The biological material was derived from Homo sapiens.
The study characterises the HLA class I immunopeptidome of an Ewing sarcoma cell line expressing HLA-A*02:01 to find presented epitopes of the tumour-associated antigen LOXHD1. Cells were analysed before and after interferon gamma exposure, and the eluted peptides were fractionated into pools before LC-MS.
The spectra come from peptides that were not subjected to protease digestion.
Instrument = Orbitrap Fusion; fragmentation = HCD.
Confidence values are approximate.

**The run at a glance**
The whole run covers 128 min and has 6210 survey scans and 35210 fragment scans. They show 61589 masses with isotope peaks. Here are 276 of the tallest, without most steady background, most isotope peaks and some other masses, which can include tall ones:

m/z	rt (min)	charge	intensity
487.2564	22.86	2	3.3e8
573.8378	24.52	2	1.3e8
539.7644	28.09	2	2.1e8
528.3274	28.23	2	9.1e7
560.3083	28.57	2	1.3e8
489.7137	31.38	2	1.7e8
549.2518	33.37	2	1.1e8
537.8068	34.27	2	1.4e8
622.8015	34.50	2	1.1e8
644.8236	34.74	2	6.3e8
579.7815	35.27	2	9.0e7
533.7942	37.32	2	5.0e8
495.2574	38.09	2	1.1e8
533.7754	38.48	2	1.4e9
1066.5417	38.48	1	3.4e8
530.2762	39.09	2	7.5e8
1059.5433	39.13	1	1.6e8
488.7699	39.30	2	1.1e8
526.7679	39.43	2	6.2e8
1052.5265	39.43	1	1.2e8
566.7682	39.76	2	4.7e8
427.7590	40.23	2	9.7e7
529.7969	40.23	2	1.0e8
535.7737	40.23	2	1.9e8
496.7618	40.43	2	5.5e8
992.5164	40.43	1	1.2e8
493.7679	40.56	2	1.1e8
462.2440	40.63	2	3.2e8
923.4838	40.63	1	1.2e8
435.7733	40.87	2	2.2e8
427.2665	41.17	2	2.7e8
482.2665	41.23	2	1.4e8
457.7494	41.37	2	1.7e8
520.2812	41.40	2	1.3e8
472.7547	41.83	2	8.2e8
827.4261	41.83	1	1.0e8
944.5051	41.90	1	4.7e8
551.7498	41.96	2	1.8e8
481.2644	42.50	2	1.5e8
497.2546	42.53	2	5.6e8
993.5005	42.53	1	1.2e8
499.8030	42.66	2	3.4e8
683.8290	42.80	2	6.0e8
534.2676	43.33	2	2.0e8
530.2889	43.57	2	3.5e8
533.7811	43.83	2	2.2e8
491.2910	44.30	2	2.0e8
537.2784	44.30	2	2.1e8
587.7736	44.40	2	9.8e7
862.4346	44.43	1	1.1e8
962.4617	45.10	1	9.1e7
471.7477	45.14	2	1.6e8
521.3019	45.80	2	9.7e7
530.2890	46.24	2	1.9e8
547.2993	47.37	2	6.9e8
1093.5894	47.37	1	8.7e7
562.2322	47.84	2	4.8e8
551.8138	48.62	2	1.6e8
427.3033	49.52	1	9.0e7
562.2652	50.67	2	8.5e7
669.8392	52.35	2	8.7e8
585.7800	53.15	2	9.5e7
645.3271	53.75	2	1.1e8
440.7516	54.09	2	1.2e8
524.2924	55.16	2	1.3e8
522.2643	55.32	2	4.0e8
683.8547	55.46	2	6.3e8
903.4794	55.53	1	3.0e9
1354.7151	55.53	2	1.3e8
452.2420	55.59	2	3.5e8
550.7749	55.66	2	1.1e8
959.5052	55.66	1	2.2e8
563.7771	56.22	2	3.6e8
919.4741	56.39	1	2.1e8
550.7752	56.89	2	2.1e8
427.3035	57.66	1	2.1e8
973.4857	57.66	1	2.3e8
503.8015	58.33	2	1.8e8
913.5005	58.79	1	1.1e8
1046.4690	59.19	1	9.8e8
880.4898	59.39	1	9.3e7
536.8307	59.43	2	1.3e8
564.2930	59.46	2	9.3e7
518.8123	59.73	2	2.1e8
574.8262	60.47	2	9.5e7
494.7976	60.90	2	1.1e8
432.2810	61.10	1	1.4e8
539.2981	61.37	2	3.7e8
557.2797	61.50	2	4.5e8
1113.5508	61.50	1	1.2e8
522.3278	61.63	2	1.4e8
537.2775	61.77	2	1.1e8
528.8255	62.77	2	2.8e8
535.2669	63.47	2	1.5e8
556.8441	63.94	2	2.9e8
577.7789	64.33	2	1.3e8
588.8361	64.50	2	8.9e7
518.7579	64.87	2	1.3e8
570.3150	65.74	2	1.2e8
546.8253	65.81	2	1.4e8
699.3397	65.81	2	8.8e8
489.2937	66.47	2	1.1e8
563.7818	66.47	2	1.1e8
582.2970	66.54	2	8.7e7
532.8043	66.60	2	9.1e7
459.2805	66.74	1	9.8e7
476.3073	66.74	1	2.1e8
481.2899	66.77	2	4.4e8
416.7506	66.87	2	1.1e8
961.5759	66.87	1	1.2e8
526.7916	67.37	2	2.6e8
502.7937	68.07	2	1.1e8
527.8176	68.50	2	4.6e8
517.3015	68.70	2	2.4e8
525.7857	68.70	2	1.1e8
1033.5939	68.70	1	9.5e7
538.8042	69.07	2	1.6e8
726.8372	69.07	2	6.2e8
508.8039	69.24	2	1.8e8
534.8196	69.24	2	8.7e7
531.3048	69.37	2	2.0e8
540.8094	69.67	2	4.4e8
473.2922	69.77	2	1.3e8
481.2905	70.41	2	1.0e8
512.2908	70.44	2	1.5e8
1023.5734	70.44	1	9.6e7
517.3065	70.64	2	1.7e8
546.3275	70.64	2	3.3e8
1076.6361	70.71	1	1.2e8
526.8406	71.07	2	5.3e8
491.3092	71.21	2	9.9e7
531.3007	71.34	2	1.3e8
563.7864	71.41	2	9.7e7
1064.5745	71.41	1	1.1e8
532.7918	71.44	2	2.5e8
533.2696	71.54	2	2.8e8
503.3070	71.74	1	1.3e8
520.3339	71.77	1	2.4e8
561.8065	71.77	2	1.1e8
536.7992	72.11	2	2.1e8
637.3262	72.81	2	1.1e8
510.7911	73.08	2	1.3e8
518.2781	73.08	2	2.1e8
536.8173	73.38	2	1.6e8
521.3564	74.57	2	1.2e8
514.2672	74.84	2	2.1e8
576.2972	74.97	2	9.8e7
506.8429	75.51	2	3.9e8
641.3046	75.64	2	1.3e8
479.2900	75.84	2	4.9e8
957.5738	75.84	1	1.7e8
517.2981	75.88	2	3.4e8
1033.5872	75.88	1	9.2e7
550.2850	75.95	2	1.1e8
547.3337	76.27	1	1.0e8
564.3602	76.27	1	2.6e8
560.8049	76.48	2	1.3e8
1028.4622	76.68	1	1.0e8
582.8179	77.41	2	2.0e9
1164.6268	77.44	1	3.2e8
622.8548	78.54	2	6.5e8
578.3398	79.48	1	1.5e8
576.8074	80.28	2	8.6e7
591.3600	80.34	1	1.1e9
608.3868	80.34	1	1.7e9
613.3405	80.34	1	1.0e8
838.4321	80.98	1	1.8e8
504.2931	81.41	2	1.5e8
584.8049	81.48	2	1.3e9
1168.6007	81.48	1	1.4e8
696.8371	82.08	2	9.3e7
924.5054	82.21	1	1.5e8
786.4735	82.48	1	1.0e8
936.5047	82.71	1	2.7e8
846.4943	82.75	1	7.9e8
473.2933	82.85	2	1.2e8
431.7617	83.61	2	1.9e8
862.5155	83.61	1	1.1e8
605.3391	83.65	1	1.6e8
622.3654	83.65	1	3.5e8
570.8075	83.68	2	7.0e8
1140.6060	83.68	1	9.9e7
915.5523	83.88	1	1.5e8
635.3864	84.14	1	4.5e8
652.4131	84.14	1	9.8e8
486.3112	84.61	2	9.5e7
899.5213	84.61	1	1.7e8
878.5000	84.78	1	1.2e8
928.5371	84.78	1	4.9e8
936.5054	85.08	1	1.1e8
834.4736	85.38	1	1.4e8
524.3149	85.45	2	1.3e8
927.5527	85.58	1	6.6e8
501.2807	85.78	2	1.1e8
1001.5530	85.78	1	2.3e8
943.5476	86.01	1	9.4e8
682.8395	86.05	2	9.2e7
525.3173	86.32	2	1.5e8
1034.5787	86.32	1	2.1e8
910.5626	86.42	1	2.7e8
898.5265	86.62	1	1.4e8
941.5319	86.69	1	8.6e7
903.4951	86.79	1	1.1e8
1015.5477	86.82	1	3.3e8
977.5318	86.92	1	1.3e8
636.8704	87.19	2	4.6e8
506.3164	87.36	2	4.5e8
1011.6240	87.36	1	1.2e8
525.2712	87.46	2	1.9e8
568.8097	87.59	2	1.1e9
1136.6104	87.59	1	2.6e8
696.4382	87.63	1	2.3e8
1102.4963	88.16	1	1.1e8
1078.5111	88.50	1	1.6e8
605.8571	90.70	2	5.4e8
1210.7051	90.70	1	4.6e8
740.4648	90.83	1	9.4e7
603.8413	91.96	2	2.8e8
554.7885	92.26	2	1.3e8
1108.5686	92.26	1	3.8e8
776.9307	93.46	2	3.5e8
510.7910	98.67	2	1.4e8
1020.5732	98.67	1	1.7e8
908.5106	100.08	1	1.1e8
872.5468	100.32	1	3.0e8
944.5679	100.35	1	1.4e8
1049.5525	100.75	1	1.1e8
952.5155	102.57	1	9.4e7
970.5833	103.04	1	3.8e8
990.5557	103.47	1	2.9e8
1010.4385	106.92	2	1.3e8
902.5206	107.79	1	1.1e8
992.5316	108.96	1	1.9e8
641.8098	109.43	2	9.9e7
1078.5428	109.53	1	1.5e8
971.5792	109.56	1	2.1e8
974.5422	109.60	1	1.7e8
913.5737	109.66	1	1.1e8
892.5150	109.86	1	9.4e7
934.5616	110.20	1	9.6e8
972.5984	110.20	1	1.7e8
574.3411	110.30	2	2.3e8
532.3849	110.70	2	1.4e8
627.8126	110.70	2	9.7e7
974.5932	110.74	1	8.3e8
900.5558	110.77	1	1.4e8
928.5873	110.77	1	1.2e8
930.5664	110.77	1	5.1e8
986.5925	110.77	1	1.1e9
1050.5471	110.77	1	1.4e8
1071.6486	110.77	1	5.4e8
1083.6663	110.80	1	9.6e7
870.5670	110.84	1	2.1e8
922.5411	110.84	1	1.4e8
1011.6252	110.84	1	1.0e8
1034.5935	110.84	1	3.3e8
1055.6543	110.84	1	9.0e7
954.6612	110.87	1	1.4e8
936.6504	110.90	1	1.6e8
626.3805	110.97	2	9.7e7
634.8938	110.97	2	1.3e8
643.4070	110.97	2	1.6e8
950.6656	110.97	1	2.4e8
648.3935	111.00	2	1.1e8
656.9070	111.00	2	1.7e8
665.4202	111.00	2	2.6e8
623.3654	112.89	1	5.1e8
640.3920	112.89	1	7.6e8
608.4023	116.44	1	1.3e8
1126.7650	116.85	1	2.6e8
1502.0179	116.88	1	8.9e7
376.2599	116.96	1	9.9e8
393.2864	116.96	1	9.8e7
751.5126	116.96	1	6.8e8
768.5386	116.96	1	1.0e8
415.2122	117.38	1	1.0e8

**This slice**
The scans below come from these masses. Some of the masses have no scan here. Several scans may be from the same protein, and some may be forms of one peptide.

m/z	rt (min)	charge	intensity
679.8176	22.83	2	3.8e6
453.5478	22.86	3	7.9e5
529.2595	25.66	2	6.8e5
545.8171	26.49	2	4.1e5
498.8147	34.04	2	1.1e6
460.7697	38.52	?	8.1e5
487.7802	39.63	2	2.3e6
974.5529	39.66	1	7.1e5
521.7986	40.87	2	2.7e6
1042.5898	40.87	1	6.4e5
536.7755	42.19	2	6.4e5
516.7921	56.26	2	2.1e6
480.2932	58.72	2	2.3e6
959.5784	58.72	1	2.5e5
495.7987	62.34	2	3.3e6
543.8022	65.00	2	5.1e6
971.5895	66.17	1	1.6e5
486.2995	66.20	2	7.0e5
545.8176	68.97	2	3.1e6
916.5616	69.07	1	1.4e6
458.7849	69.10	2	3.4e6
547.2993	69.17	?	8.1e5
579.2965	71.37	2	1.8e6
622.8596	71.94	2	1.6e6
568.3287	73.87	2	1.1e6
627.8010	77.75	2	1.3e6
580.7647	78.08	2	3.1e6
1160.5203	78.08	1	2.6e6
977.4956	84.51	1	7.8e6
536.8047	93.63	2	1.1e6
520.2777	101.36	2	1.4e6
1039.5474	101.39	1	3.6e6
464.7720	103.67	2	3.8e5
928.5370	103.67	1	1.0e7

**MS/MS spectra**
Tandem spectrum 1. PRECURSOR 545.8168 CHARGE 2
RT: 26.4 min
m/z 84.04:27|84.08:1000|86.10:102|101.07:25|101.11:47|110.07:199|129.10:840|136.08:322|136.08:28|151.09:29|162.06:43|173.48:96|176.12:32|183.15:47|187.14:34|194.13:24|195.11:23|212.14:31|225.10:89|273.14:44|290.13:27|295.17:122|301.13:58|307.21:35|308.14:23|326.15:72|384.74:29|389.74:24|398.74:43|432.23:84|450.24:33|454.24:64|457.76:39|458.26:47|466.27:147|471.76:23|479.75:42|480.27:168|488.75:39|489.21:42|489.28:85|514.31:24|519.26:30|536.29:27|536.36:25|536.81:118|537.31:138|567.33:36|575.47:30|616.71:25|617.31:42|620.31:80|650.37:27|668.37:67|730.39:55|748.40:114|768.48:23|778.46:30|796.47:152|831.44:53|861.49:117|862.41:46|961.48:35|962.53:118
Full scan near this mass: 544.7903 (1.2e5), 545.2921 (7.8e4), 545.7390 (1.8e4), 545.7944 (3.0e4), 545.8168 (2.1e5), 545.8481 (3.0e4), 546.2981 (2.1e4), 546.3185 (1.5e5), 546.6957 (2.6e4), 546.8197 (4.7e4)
Top candidate: KTIKTSHYL, probability 99%
Assignments:
K-NH3 immonium: 84.08
L/I immonium: 86.10
a1: 101.11
H immonium: 110.07
Y immonium: 136.08
b2-H2O: 212.14
y2: 295.17
TSH-H2O internal: 308.14
TSH internal: 326.15
b7-H2O²⁺: 389.74
b7²⁺: 398.74
y3: 432.23
KTSH internal: 454.24
b8-NH3²⁺: 471.76
b8²⁺: 480.27
TSHY internal: 489.21
y4: 519.26
parent-H2O²⁺: 536.81
parent-NH3²⁺: 537.31
y5: 620.31
y6-H2O: 730.39
y6: 748.40
a7: 768.48
b7-H2O: 778.46
b7: 796.47
y7: 861.49
y8: 962.53

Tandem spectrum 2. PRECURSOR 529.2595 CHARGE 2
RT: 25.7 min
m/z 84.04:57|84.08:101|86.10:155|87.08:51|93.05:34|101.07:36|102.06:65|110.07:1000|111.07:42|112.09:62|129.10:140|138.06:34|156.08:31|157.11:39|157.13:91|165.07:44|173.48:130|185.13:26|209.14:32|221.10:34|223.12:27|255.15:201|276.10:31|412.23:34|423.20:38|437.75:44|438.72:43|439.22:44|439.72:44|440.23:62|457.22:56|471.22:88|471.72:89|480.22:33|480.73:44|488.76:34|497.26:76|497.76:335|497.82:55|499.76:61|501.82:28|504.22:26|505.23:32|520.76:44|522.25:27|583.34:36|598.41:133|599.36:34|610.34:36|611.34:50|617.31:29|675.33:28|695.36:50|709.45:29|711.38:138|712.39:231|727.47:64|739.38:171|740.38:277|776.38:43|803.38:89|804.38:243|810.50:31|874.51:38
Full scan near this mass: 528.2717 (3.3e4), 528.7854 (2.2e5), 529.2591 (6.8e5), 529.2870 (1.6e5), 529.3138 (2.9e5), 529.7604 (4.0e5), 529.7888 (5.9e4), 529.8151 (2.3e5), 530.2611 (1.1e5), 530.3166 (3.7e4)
Top candidate: RM(+15.99)AEIGEHV, probability 90%
Assignments:
E-H2O immonium: 84.04
L/I immonium: 86.10
E immonium: 102.06
H immonium: 110.07
R-NH3 immonium: 112.09
y2: 255.15
y4-H2O: 423.20
b4-CH4SO: 440.23
parent-CH4SO²⁺: 497.26
b4: 504.22
parent-NH3²⁺: 520.76
b6-CH4SO: 610.34
b5: 617.31
b7-CH4SO: 739.38
b7: 803.38

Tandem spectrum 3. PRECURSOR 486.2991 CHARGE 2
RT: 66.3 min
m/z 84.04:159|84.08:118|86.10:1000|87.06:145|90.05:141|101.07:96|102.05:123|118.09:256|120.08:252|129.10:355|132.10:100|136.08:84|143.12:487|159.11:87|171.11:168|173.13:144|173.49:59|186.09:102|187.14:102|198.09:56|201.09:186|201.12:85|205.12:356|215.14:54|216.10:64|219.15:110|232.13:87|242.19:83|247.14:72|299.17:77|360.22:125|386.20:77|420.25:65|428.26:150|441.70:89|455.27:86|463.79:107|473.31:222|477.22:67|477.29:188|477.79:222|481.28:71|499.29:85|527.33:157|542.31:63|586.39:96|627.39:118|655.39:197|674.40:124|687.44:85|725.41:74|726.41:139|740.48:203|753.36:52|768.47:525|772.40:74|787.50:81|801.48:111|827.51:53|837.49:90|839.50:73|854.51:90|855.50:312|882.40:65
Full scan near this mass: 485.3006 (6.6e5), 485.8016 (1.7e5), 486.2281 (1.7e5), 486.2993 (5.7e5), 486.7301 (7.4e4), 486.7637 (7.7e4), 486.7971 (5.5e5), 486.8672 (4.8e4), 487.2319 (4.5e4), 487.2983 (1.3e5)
Top candidate: GLNTILKNV, probability 99%
Assignments:
K-NH3 immonium: 84.08
L/I immonium: 86.10
N immonium: 87.06
y1: 118.09
a2: 143.12
b2: 171.11
y2: 232.13
y3: 360.22
b4: 386.20
y4: 473.31
parent-H2O²⁺: 477.29
parent-H2O²⁺ 13C: 477.79
b5-H2O: 481.28
b5: 499.29
y5: 586.39
y6: 687.44
y7: 801.48
b8: 854.51

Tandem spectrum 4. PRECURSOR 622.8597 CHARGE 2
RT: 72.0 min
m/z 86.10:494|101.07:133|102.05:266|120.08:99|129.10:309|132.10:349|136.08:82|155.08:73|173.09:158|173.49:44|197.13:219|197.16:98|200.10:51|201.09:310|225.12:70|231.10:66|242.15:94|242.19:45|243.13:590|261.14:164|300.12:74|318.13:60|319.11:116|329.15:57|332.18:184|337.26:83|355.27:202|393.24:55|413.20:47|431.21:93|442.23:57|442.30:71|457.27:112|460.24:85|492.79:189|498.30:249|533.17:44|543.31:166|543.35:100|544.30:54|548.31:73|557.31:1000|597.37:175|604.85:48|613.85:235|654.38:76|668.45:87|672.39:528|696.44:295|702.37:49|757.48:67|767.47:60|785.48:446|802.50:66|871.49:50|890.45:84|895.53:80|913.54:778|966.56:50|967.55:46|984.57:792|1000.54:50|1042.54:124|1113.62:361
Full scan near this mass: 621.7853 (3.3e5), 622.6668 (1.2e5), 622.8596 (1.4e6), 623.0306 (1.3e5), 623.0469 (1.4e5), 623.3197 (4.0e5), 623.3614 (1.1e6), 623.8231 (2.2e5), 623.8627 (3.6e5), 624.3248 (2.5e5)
Top candidate: KLLSTELQAEL, probability 99%
Assignments:
L/I immonium: 86.10
Q immonium: 101.07
E immonium: 102.05
y1: 132.10
AE-CO internal: 173.09
QA internal: 200.10
AE internal: 201.09
TE internal: 231.10
LQ internal: 242.15
b2: 242.19
y2-H2O: 243.13
y2: 261.14
STE-H2O internal: 300.12
STE internal: 318.13
QAE internal: 329.15
y3: 332.18
b3-H2O: 337.26
b3: 355.27
b7²⁺: 393.24
LSTE internal: 431.21
y4-H2O: 442.23
b4: 442.30
b8²⁺: 457.27
y4: 460.24
b9²⁺: 492.79
b5: 543.35
b10-H2O²⁺: 548.31
b10²⁺: 557.31
parent-H2O²⁺: 613.85
b6-H2O: 654.38
b6: 672.39
y6: 702.37
a7: 757.48
b7-H2O: 767.47
b7: 785.48
y8: 890.45
b8-H2O: 895.53
b8: 913.54
b9-H2O: 966.56
b9-NH3: 967.55
b9: 984.57
b10: 1113.62

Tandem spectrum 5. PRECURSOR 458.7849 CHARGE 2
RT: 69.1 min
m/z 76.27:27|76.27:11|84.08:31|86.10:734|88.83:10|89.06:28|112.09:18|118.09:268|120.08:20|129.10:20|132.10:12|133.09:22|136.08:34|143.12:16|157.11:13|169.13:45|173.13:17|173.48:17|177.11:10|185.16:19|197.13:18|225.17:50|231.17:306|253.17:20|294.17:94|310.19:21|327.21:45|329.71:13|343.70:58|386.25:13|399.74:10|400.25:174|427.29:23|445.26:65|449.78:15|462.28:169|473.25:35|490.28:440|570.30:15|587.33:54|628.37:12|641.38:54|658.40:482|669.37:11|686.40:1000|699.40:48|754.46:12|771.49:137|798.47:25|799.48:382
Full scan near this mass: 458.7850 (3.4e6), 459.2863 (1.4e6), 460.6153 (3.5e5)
Top candidate: RLGYPVLV, probability 98%
Assignments:
L/I immonium: 86.10
R-NH3 immonium: 112.09
y1: 118.09
Y immonium: 136.08
PV-CO internal: 169.13
PV internal: 197.13
y2: 231.17
b2-NH3: 253.17
b5²⁺: 294.17
b3-NH3: 310.19
b3: 327.21
b6²⁺: 343.70
b7²⁺: 400.25
y4: 427.29
parent-H2O²⁺: 449.78
a4: 462.28
b4-NH3: 473.25
b4: 490.28
b5-NH3: 570.30
b5: 587.33
a6: 658.40
b6-NH3: 669.37
b6: 686.40
a7: 771.49
b7: 799.48

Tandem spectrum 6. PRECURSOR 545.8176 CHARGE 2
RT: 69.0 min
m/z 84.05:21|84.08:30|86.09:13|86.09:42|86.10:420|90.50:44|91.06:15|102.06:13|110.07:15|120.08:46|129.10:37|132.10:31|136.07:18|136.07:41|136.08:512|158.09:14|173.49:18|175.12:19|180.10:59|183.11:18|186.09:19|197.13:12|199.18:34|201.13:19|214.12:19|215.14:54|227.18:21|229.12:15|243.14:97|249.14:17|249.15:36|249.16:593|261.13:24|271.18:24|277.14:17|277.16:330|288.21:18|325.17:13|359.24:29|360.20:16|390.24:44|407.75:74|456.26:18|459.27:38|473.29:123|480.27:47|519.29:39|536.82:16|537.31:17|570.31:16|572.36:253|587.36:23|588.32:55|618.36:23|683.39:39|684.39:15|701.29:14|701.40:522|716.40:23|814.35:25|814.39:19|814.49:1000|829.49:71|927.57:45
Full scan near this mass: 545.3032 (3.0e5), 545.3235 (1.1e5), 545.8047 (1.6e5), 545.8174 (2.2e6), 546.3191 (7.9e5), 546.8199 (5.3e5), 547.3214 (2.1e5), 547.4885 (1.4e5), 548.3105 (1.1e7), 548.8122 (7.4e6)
Top candidate: YIIEVNARL, probability 99%
Assignments:
E-H2O immonium: 84.05
L/I immonium: 86.10
E immonium: 102.06
y1: 132.10
Y immonium: 136.08
NA-CO internal: 158.09
NA internal: 186.09
II-CO internal: 199.18
EV-CO internal: 201.13
VN internal: 214.12
IE-CO internal: 215.14
II internal: 227.18
EV internal: 229.12
IE internal: 243.14
a2: 249.16
y2-NH3: 271.18
b2: 277.16
y2: 288.21
y3: 359.24
b3: 390.24
y7²⁺: 407.75
y4-NH3: 456.26
y4: 473.29
b8²⁺: 480.27
b4: 519.29
parent-H2O²⁺: 536.82
parent-NH3²⁺: 537.31
y5: 572.36
b5: 618.36
y6-H2O: 683.39
y6: 701.40
y7: 814.49
y8: 927.57

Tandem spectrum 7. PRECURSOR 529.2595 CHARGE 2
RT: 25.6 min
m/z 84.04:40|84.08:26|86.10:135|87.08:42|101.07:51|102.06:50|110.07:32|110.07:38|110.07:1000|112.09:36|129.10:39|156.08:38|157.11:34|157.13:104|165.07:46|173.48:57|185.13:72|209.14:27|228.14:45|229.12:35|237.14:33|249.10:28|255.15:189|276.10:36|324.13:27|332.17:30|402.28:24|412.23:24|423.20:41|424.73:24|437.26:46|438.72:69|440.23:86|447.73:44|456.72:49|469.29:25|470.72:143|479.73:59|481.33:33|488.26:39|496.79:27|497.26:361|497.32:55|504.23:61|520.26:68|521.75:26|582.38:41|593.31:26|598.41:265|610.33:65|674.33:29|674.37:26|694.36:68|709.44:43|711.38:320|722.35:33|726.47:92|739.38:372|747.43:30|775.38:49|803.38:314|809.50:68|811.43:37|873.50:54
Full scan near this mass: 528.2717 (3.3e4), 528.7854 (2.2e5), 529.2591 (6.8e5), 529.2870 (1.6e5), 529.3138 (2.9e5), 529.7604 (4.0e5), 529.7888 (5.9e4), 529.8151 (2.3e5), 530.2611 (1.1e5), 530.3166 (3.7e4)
The same precursor as scan 2 and at about the same time. Shared peaks include that scan's b4, b7 and y2.
Top candidate: RM(+15.99)AEIGEHV, probability 99%
Assignments:
E-H2O immonium: 84.04
L/I immonium: 86.10
E immonium: 102.06
H immonium: 110.07
R-NH3 immonium: 112.09
y2-H2O: 237.14
y2: 255.15
GEH internal: 324.13
y4-H2O: 423.20
b4-CH4SO: 440.23
b8²⁺: 470.72
parent-CH4SO²⁺: 497.26
b4: 504.23
parent-H2O²⁺: 520.26
b6-CH4SO: 610.33
b6: 674.33
b7-CH4SO: 739.38
a7: 775.38
b7: 803.38
Another precursor seems to contribute: ALM(+15.99)QPVRKV [z=2] - b2 185.13, b3 332.17, y3 402.28, y5 598.41, y6 726.47, y7 873.50

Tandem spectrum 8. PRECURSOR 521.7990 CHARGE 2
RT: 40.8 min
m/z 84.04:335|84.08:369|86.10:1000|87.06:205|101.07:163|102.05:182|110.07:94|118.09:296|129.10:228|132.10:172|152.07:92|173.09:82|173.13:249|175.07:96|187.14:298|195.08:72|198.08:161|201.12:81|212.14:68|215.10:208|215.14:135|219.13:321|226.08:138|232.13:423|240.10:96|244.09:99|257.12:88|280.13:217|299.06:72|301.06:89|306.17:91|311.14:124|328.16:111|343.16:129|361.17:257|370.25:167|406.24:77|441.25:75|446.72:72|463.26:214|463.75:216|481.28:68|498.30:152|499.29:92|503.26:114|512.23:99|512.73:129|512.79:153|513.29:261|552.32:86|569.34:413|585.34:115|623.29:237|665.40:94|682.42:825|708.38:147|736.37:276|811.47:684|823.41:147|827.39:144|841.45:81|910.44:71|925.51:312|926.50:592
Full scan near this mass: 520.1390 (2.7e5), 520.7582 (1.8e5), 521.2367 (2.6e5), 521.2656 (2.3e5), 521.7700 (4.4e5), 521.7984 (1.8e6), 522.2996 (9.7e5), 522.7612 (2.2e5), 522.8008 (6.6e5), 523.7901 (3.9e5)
Top candidate: KIQQAIENV, probability 99%
Assignments:
E-H2O immonium: 84.04
K-NH3 immonium: 84.08
L/I immonium: 86.10
N immonium: 87.06
Q immonium: 101.07
E immonium: 102.05
y1: 118.09
y2-NH3: 215.10
EN-H2O internal: 226.08
y2: 232.13
EN internal: 244.09
QQ internal: 257.12
QQA internal: 328.16
y3-H2O: 343.16
y3: 361.17
b3: 370.25
b7²⁺: 406.24
IQQA internal: 441.25
b8²⁺: 463.26
b4-NH3: 481.28
b4: 498.30
parent-H2O²⁺: 512.79
parent-NH3²⁺: 513.29
b5-NH3: 552.32
b5: 569.34
b6-NH3: 665.40
b6: 682.42
b7: 811.47
b8: 925.51

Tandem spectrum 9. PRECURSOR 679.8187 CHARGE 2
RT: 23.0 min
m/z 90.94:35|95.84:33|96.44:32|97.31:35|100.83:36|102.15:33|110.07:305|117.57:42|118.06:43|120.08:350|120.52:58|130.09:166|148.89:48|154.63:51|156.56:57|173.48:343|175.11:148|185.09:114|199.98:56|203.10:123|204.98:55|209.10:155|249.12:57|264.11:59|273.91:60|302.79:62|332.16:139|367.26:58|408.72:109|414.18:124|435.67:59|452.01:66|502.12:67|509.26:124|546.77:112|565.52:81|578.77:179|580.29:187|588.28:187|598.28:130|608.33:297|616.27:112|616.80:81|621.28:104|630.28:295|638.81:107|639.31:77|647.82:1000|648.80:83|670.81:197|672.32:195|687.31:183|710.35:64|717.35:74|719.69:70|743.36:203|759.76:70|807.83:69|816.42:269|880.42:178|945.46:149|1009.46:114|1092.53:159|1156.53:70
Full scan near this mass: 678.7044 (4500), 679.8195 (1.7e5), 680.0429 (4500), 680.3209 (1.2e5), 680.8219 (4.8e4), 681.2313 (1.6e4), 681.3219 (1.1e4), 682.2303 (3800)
Top candidate: TTFEHAHNM(+15.99)RV, probability 99%
Assignments:
H immonium: 110.07
F immonium: 120.08
a2: 175.11
b2-H2O: 185.09
b2: 203.10
b3-H2O: 332.16
FEH internal: 414.18
y9-CH4SO²⁺: 546.77
y9²⁺: 578.77
a5: 588.28
y5-CH4SO: 608.33
b5: 616.27
b10²⁺: 621.28
parent-CH4SO²⁺: 647.82
parent-H2O²⁺: 670.81
y5: 672.32
b6: 687.31
y6: 743.36
y7-CH4SO: 816.42
y7: 880.42
y8-CH4SO: 945.46
y8: 1009.46
y9-CH4SO: 1092.53
y9: 1156.53

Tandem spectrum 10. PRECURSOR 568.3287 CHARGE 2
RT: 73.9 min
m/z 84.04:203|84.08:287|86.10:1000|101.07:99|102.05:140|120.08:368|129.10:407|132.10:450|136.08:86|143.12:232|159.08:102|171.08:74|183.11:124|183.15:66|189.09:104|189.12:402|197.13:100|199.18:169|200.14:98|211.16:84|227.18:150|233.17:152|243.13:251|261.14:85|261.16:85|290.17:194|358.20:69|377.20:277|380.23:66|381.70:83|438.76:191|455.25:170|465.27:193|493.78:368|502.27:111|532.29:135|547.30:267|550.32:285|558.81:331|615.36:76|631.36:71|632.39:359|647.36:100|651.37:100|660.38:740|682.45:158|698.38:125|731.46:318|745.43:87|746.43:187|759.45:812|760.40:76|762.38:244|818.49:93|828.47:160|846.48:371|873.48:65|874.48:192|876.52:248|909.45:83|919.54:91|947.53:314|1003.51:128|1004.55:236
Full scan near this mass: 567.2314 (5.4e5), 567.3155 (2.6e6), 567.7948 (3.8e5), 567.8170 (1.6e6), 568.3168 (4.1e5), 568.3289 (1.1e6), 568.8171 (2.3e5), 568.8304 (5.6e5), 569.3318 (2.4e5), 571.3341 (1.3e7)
Top candidate: RVFSGLVSTGL, probability 99%
Assignments:
L/I immonium: 86.10
F immonium: 120.08
y1: 132.10
TG internal: 159.08
ST-H2O internal: 171.08
ST internal: 189.09
y2: 189.12
y3: 290.17
y4: 377.20
b7²⁺: 380.23
b9-H2O²⁺: 465.27
b10-H2O²⁺: 493.78
b5: 547.30
a6: 632.39
b6: 660.38
a7: 731.46
b7: 759.45
a8: 818.49
b8-H2O: 828.47
b8: 846.48
a9: 919.54
b9: 947.53
b10: 1004.55

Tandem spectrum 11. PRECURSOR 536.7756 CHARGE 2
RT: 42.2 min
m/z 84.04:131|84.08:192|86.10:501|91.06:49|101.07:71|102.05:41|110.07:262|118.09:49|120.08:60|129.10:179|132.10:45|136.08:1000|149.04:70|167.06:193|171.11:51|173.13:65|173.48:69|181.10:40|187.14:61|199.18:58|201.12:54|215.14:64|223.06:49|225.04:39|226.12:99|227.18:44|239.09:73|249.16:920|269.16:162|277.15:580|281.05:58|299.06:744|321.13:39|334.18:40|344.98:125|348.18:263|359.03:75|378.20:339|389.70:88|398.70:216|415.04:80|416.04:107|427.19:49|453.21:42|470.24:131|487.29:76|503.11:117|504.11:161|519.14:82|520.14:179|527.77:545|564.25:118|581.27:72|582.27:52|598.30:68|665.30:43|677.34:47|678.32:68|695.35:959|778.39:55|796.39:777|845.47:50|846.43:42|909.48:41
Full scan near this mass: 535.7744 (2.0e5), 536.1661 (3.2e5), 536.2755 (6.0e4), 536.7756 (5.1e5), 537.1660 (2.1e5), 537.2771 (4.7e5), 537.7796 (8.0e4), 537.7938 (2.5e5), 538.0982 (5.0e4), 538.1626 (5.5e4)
Top candidate: YLTPQSNHL, probability 99%
Assignments:
Q-NH3 immonium: 84.04
L/I immonium: 86.10
Q immonium: 101.07
H immonium: 110.07
y1: 132.10
Y immonium: 136.08
LT-CO internal: 187.14
LT internal: 215.14
PQ internal: 226.12
a2: 249.16
y2: 269.16
b2: 277.15
y6²⁺: 348.18
b3: 378.20
y7-H2O²⁺: 389.70
y7²⁺: 398.70
PQSN internal: 427.19
y4-NH3: 453.21
y4: 470.24
parent-H2O²⁺: 527.77
PQSNH internal: 564.25
y5-NH3: 581.27
y5: 598.30
y6-H2O: 677.34
y6-NH3: 678.32
y6: 695.35
y7-H2O: 778.39
y7: 796.39
y8: 909.48

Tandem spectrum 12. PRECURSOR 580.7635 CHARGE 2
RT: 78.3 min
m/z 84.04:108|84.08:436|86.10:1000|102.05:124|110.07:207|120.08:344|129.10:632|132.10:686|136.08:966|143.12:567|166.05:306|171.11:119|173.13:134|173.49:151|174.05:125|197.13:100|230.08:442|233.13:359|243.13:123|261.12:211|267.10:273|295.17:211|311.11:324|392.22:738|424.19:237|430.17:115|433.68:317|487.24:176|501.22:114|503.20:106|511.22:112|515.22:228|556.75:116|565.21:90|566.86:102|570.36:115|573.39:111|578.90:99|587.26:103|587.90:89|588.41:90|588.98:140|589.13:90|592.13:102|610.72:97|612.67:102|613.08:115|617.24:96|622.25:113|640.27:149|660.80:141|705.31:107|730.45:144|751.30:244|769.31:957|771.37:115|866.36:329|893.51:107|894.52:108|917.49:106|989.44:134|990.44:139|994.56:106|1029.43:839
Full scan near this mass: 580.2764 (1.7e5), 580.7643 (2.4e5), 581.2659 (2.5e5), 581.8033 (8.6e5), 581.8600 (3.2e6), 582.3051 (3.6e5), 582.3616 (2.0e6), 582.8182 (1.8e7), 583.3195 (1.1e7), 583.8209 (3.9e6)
Top candidate: YM(+15.99)LSEEPYI, probability 99%
Assignments:
E-H2O immonium: 84.04
L/I immonium: 86.10
E immonium: 102.05
y1: 132.10
Y immonium: 136.08
PY-CO internal: 233.13
PY internal: 261.12
y2: 295.17
b2: 311.11
y3: 392.22
b3: 424.19
b4: 511.22
b5-H2O: 622.25
b5: 640.27
b6-CH4SO: 705.31
b6-H2O: 751.30
b6: 769.31
b7: 866.36
b8: 1029.43

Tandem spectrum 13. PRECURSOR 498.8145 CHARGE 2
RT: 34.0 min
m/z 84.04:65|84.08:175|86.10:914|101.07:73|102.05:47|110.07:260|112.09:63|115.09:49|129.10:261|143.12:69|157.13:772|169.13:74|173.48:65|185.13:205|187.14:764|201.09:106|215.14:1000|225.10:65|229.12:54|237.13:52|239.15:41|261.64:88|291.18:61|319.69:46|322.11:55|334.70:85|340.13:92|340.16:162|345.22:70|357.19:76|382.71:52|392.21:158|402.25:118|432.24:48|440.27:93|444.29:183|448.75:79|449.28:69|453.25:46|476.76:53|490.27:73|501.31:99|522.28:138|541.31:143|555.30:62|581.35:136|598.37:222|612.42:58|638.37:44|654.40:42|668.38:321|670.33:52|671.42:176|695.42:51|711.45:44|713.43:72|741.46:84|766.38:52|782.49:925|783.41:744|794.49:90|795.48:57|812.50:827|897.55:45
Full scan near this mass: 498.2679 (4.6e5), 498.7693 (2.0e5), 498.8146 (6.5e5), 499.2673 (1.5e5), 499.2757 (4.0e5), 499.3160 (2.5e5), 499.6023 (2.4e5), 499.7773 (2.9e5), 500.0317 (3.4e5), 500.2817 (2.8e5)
Top candidate: AIAERIKPV, probability 99%
Assignments:
E-H2O immonium: 84.04
K-NH3 immonium: 84.08
L/I immonium: 86.10
E immonium: 102.05
R-NH3 immonium: 112.09
a2: 157.13
b2: 185.13
AE internal: 201.09
y2: 215.14
AER internal: 357.19
b8²⁺: 440.27
b5: 541.31
y5: 612.42
b6: 654.40
y6: 741.46
b7: 782.49
y7-H2O: 794.49
y7: 812.50

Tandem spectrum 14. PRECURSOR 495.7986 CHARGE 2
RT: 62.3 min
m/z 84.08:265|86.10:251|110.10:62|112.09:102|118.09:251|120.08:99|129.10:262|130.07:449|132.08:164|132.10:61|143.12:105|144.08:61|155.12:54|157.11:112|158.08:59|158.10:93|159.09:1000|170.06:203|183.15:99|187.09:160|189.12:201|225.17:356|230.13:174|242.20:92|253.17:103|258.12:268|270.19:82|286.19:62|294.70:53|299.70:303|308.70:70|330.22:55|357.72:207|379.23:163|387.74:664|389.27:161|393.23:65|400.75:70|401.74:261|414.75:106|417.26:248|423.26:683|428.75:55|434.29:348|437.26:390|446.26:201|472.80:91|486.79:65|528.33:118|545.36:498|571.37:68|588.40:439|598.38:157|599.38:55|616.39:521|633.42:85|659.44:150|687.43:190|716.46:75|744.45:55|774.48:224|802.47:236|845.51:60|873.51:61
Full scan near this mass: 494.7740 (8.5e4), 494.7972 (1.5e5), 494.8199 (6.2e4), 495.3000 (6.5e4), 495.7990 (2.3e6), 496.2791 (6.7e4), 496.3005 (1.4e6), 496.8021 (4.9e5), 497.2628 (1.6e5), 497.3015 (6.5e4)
Top candidate: RIFKAWAV, probability 99%
Assignments:
K-NH3 immonium: 84.08
L/I immonium: 86.10
R-NH3 immonium: 112.09
y1: 118.09
F immonium: 120.08
W immonium: 159.09
y2: 189.12
AW-CO internal: 230.13
a2: 242.20
b2-NH3: 253.17
AW internal: 258.12
b2: 270.19
b5-H2O²⁺: 299.70
b5²⁺: 308.70
a3: 389.27
b6-NH3²⁺: 393.23
b6²⁺: 401.74
b3: 417.26
b7-NH3²⁺: 428.75
b7²⁺: 437.26
parent-H2O²⁺: 486.79
b4-NH3: 528.33
b4: 545.36
a5: 588.40
b5-H2O: 598.38
b5: 616.39
a6: 774.48
b6: 802.47
a7: 845.51
b7: 873.51

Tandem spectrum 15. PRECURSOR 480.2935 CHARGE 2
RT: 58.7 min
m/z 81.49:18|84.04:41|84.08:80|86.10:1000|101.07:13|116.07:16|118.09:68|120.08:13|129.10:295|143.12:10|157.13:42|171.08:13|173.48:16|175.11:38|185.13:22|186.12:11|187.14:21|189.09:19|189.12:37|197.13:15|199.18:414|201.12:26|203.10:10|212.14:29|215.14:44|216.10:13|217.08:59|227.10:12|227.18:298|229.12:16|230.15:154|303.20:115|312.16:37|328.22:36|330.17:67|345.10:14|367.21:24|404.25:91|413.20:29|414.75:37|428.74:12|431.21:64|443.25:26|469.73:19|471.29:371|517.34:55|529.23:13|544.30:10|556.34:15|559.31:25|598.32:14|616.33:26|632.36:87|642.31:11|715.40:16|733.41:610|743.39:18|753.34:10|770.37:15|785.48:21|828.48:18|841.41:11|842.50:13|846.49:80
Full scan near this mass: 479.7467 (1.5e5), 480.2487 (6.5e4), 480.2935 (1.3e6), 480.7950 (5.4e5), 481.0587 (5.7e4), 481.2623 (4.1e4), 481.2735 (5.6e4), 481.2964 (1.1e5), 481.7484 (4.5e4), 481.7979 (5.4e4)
Top candidate: ILTDITKGV, probability 99%
Assignments:
K-NH3 immonium: 84.08
L/I immonium: 86.10
y1: 118.09
y2: 175.11
KG internal: 186.12
LT-CO internal: 187.14
TD-CO internal: 189.09
LT-H2O internal: 197.13
a2: 199.18
DI-CO internal: 201.12
TK-H2O internal: 212.14
LT internal: 215.14
TD internal: 217.08
b2: 227.18
DI internal: 229.12
TK internal: 230.15
y3: 303.20
LTD-H2O internal: 312.16
b3: 328.22
LTD internal: 330.17
y7²⁺: 367.21
y4: 404.25
y8-H2O²⁺: 414.75
TDIT internal: 431.21
b4: 443.25
parent-H2O²⁺: 471.29
y5: 517.34
b5: 556.34
y6: 632.36
y7-H2O: 715.40
y7: 733.41
b7: 785.48
y8-H2O: 828.48
b8: 842.50
y8: 846.49

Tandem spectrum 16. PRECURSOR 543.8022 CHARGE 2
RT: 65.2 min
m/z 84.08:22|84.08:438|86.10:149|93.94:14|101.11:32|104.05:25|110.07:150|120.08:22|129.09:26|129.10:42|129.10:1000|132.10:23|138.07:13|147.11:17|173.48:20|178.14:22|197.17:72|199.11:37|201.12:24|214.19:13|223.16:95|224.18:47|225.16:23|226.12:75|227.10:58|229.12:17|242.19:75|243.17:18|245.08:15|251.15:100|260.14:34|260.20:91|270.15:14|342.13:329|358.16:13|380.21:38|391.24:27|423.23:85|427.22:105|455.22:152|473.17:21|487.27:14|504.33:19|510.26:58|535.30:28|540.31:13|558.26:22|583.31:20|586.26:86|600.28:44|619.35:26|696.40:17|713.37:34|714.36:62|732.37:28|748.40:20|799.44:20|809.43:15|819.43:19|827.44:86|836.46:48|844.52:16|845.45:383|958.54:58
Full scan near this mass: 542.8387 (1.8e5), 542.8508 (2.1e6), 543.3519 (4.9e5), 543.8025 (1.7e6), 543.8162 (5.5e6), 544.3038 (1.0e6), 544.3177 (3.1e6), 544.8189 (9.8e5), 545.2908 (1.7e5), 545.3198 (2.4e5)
Top candidate: HLFSDLNKL, probability 99%
Assignments:
K-NH3 immonium: 84.08
L/I immonium: 86.10
K immonium: 101.11
H immonium: 110.07
F immonium: 120.08
y1: 132.10
a2: 223.16
y2-NH3: 243.17
b2: 251.15
y2: 260.20
b3-H2O: 380.21
b5: 600.28
b6: 713.37
y7-NH3: 819.43
y7: 836.46
Another precursor seems to contribute: KLPEDIMKL [z=2] - b2 242.19, y3 391.24, y4 504.33, b5 583.31, y5 619.35, b6 696.40, y6 748.40, b7 827.44, y7 845.45, y8 958.54

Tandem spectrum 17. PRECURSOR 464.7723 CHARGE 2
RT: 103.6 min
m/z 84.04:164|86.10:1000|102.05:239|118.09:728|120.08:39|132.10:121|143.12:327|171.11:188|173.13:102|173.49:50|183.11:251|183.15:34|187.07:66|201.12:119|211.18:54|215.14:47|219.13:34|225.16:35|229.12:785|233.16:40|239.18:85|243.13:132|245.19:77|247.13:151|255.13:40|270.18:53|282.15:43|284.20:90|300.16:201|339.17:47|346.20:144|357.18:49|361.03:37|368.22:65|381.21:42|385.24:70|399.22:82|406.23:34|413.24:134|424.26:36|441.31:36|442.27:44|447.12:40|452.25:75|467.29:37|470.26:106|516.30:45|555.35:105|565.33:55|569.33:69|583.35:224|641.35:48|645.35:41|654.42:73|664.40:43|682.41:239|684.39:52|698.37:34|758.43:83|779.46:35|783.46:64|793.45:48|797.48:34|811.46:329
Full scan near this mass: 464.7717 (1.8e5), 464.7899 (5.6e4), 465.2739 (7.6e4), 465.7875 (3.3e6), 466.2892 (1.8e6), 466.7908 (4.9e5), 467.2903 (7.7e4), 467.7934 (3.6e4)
Top candidate: GLLEGLVEV, probability 99%
Assignments:
E-H2O immonium: 84.04
L/I immonium: 86.10
E immonium: 102.05
y1: 118.09
a2: 143.12
b2: 171.11
EG internal: 187.07
LE-CO internal: 215.14
y2-H2O: 229.12
LE internal: 243.13
y2: 247.13
GLV internal: 270.18
LEG-H2O internal: 282.15
b3: 284.20
LEG internal: 300.16
y3: 346.20
a4: 385.24
EGLV internal: 399.22
b4: 413.24
a5: 442.27
b5-H2O: 452.25
b5: 470.26
y5: 516.30
a6: 555.35
b6-H2O: 565.33
b6: 583.35
y6: 645.35
a7: 654.42
b7-H2O: 664.40
b7: 682.41
y7: 758.43
a8: 783.46
b8-H2O: 793.45
b8: 811.46

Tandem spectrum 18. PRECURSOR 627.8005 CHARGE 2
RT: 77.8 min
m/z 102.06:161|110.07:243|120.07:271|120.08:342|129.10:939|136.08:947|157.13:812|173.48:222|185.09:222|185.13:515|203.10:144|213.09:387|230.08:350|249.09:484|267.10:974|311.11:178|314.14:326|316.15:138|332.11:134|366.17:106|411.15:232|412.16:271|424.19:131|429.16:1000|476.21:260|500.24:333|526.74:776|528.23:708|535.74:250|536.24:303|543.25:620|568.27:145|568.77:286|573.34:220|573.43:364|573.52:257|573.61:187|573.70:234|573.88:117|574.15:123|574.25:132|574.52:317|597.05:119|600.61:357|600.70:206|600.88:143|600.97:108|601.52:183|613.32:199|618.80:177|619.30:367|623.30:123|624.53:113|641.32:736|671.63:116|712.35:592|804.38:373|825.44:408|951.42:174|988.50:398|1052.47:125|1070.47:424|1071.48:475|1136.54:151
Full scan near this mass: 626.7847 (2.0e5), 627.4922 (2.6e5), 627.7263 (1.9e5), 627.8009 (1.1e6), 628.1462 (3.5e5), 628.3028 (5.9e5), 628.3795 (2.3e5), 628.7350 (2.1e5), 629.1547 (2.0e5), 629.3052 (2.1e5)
Top candidate: ALPDTDVLYM(+15.99)T, probability 99%
Assignments:
y1-H2O: 102.06
y1: 120.07
Y immonium: 136.08
a2: 157.13
b2: 185.13
y2-CH4SO: 203.10
y2-H2O: 249.09
y2: 267.10
PDT internal: 314.14
TDV internal: 316.15
DTD internal: 332.11
y3-CH4SO: 366.17
y3-H2O: 412.16
LYM(+15.99) internal: 424.19
PDTD internal: 429.16
PDTDV internal: 528.23
y4: 543.25
parent-H2O²⁺: 618.80
PDTDVL internal: 641.32
b7: 712.35
b8: 825.44
b9: 988.50
y9-H2O: 1052.47
y9: 1070.47
y9 13C: 1071.48

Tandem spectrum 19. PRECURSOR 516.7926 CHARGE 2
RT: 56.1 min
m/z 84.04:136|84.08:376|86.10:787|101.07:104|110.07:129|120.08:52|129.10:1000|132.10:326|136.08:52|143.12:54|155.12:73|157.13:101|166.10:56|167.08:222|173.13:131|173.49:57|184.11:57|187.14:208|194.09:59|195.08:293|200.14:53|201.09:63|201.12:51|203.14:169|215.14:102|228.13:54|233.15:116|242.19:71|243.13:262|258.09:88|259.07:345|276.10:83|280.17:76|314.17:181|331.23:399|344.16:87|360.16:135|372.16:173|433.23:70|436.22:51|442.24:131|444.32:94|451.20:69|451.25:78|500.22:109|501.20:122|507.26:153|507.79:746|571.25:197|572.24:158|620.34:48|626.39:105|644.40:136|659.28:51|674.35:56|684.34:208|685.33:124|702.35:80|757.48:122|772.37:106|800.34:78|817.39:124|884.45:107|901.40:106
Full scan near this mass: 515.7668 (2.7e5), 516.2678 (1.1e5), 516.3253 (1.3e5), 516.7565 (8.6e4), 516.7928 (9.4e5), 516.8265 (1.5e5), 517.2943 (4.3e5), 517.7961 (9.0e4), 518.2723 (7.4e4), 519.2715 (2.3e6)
Top candidate: QM(+15.99)LEAIKAL, probability 99%
Assignments:
E-H2O immonium: 84.04
K-NH3 immonium: 84.08
L/I immonium: 86.10
a1: 101.07
y1: 132.10
KA internal: 200.14
EA internal: 201.09
y2: 203.14
LE-CO internal: 215.14
IK internal: 242.19
LE internal: 243.13
b2-H2O: 258.09
b2-NH3: 259.07
b2: 276.10
LEA internal: 314.17
y3: 331.23
b3-NH3: 372.16
b8-H2O²⁺: 442.24
y4: 444.32
b8²⁺: 451.25
b4-H2O: 500.22
b4-NH3: 501.20
parent-H2O²⁺: 507.79
b5-H2O: 571.25
b5-NH3: 572.24
y6-H2O: 626.39
y6: 644.40
a6: 674.35
b6-H2O: 684.34
b6-NH3: 685.33
b6: 702.35
y7: 757.48
b8-NH3: 884.45

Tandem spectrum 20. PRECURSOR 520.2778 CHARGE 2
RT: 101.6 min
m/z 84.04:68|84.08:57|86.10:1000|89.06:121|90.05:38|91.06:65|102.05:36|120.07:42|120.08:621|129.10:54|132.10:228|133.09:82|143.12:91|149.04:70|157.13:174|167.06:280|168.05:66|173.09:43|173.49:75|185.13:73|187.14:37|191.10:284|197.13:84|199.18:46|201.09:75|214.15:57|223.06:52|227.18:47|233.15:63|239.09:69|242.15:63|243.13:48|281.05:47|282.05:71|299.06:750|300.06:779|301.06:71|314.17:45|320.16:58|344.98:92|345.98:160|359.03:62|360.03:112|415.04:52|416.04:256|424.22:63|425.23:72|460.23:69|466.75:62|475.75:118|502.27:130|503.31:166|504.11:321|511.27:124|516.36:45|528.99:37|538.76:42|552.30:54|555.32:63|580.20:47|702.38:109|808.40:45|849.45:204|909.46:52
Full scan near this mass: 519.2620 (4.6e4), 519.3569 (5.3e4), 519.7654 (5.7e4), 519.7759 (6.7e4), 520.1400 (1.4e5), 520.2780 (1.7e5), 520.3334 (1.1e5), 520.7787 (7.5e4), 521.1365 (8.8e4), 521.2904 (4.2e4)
Top candidate: QLAEIFFTA, probability 98%
Assignments:
E-H2O immonium: 84.04
L/I immonium: 86.10
y1: 90.05
E immonium: 102.05
F immonium: 120.08
y2-H2O: 173.09
y2: 191.10
a2: 214.15
b2: 242.15
LAE internal: 314.17
y3-H2O: 320.16
b4-H2O: 424.22
parent-H2O²⁺: 511.27
b5: 555.32
b6: 702.38
b7: 849.45

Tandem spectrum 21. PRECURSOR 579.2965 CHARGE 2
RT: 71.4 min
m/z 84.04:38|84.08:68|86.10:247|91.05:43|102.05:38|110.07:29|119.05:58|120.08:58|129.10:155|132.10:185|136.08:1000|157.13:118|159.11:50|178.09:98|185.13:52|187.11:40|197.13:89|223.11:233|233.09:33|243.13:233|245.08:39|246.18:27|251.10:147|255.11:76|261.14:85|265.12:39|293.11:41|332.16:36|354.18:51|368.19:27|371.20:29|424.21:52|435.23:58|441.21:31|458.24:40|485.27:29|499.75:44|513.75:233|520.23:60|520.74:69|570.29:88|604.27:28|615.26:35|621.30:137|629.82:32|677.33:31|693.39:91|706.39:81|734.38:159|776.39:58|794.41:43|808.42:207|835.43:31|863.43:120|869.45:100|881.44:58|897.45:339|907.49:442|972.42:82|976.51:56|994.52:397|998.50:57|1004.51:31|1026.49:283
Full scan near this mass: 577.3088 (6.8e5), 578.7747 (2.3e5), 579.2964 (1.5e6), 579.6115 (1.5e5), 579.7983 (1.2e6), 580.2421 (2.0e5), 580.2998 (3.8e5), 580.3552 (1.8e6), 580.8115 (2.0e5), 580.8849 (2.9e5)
Top candidate: YSVDRLYEL, probability 99%
Assignments:
E-H2O immonium: 84.04
L/I immonium: 86.10
E immonium: 102.05
y1: 132.10
Y immonium: 136.08
SV-CO internal: 159.11
SV internal: 187.11
a2: 223.11
b2-H2O: 233.09
y2-H2O: 243.13
b2: 251.10
y2: 261.14
YE-CO internal: 265.12
YE internal: 293.11
b3-H2O: 332.16
VDR internal: 371.20
y3: 424.21
SVDR internal: 458.24
b8²⁺: 513.75
parent-H2O²⁺: 570.29
b5-NH3: 604.27
b5: 621.30
y5: 693.39
a6: 706.39
b6: 734.38
y6: 808.42
a7: 869.45
b7: 897.45
y7: 907.49
y8-H2O: 976.51
y8: 994.52
a8: 998.50
b8: 1026.49

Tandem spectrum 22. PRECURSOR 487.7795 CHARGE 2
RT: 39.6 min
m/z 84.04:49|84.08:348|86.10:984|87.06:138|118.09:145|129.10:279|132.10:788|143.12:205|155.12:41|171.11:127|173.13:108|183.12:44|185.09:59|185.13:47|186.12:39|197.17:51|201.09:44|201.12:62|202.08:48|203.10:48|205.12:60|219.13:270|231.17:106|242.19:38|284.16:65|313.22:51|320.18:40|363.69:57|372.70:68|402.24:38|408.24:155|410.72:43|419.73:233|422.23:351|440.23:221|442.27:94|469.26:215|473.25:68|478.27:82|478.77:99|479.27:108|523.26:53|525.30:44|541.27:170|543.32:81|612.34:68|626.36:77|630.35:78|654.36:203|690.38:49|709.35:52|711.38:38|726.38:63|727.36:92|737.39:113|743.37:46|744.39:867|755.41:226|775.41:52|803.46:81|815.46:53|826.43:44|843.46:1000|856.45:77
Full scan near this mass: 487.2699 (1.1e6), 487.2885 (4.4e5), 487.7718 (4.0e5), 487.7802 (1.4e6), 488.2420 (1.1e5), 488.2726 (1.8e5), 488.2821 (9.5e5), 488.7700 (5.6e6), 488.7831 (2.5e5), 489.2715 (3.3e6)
Top candidate: KIAETSNVI, probability 99%
Assignments:
E-H2O immonium: 84.04
K-NH3 immonium: 84.08
L/I immonium: 86.10
N immonium: 87.06
y1: 132.10
IA internal: 185.13
AE internal: 201.09
SN internal: 202.08
y2: 231.17
b2: 242.19
b3: 313.22
b7-H2O²⁺: 363.69
b7²⁺: 372.70
b8²⁺: 422.23
b4: 442.27
parent-H2O²⁺: 478.77
parent-NH3²⁺: 479.27
b5-H2O: 525.30
b5: 543.32
b6-H2O: 612.34
b6: 630.35
b7-H2O: 726.38
b7-NH3: 727.36
b7: 744.39
a8: 815.46
b8-NH3: 826.43
b8: 843.46

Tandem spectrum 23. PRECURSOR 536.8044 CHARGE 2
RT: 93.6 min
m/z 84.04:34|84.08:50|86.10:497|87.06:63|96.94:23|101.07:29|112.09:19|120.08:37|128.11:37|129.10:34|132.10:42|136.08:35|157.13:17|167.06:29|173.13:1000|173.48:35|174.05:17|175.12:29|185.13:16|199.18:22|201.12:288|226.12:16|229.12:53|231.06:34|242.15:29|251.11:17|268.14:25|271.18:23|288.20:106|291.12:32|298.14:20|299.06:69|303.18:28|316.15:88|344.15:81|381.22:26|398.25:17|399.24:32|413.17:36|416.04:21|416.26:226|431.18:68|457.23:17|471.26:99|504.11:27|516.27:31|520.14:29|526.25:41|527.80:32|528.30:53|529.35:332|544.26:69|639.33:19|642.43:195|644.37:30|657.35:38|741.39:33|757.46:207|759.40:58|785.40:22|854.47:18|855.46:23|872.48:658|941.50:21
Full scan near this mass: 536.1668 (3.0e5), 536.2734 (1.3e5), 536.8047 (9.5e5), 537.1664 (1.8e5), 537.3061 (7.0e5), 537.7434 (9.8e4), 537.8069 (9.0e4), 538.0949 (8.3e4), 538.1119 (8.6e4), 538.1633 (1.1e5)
Top candidate: SLDDLLQRL, probability 99%
Assignments:
Q-NH3 immonium: 84.04
L/I immonium: 86.10
Q immonium: 101.07
R-NH3 immonium: 112.09
y1: 132.10
a2: 173.13
b2: 201.12
LD internal: 229.12
DD internal: 231.06
LQ internal: 242.15
y2-NH3: 271.18
y2: 288.20
b3-H2O: 298.14
b3: 316.15
LDD internal: 344.15
y3-H2O: 398.25
y3-NH3: 399.24
b4-H2O: 413.17
y3: 416.26
b4: 431.18
LDDL internal: 457.23
b8²⁺: 471.26
a5: 516.27
b5-H2O: 526.25
parent-H2O²⁺: 527.80
y4: 529.35
b5: 544.26
b6-H2O: 639.33
y5: 642.43
b6: 657.35
y6: 757.46
b7: 785.40
y7-H2O: 854.47
y7-NH3: 855.46
y7: 872.48
b8: 941.50

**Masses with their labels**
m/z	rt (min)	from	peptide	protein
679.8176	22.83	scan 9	TTFEHAHNM(+15.99)RV	EEF2
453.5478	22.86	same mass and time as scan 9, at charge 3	TTFEHAHNM(+15.99)RV	EEF2
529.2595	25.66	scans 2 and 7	RM(+15.99)AEIGEHV	CAD
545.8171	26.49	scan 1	KTIKTSHYL	RICTOR
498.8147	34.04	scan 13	AIAERIKPV	EEF2
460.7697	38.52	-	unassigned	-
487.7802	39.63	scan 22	KIAETSNVI	ZNF131
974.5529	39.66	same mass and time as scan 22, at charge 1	KIAETSNVI	ZNF131
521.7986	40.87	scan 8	KIQQAIENV	KNTC1
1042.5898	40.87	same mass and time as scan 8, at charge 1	KIQQAIENV	KNTC1
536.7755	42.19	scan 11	YLTPQSNHL	RICTOR
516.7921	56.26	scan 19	QM(+15.99)LEAIKAL	ZNF131
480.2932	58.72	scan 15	ILTDITKGV	EEF2
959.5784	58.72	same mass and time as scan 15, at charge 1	ILTDITKGV	EEF2
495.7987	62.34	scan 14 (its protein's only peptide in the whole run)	RIFKAWAV	IRF7 (rests on one peptide)
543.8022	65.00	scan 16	HLFSDLNKL	TOPBP1
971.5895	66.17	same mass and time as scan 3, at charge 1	GLNTILKNV	RICTOR
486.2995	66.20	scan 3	GLNTILKNV	RICTOR
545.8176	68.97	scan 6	YIIEVNARL	CAD
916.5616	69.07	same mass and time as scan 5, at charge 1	RLGYPVLV	CAD
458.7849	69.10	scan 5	RLGYPVLV	CAD
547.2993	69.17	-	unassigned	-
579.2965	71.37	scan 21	YSVDRLYEL	CAD
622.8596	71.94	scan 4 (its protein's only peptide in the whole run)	KLLSTELQAEL	CNPY4 (rests on one peptide)
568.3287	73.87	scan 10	RVFSGLVSTGL	EEF2
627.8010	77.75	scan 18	ALPDTDVLYM(+15.99)T	CAD
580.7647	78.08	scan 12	YM(+15.99)LSEEPYI	TOPBP1
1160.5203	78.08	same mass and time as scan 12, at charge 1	YM(+15.99)LSEEPYI	TOPBP1
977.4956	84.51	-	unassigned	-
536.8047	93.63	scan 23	SLDDLLQRL	CAD
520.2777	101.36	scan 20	QLAEIFFTA	KNTC1
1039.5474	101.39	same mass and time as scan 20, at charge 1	QLAEIFFTA	KNTC1
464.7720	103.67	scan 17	GLLEGLVEV	RICTOR
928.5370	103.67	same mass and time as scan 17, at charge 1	GLLEGLVEV	RICTOR

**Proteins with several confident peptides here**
- Scans 1, 3, 11 and 17: 4 peptides of Rapamycin-insensitive companion of mTOR (RICTOR, Q6R327). These scans cover residues 207-215, 403-411 and 1262-1277 of its 1708 residues.
- Scans 2, 5, 6, 7, 18, 21 and 23: 6 peptides of Multifunctional protein CAD (CAD, P27708). These scans cover residues 521-529, 547-554, 679-687, 821-829, 1724-1732 and 2135-2145 of its 2225 residues.
- Scans 8 and 20: 2 peptides of Kinetochore-associated protein 1 (KNTC1, P50748). These scans cover residues 171-179 and 648-656 of its 2209 residues.
- Scans 9, 10, 13 and 15: 4 peptides of Elongation factor 2 (EEF2, P13639). These scans cover residues 146-154, 415-425, 486-496 and 661-669 of its 858 residues.
- Scans 12 and 16: 2 peptides of DNA topoisomerase 2-binding protein 1 (TOPBP1, Q92547). These scans cover residues 435-443 and 1436-1444 of its 1522 residues.
- Scans 19 and 22: 2 peptides of Zinc finger protein 131 (ZNF131, P52739). These scans cover residues 113-121 and 146-154 of its 623 residues.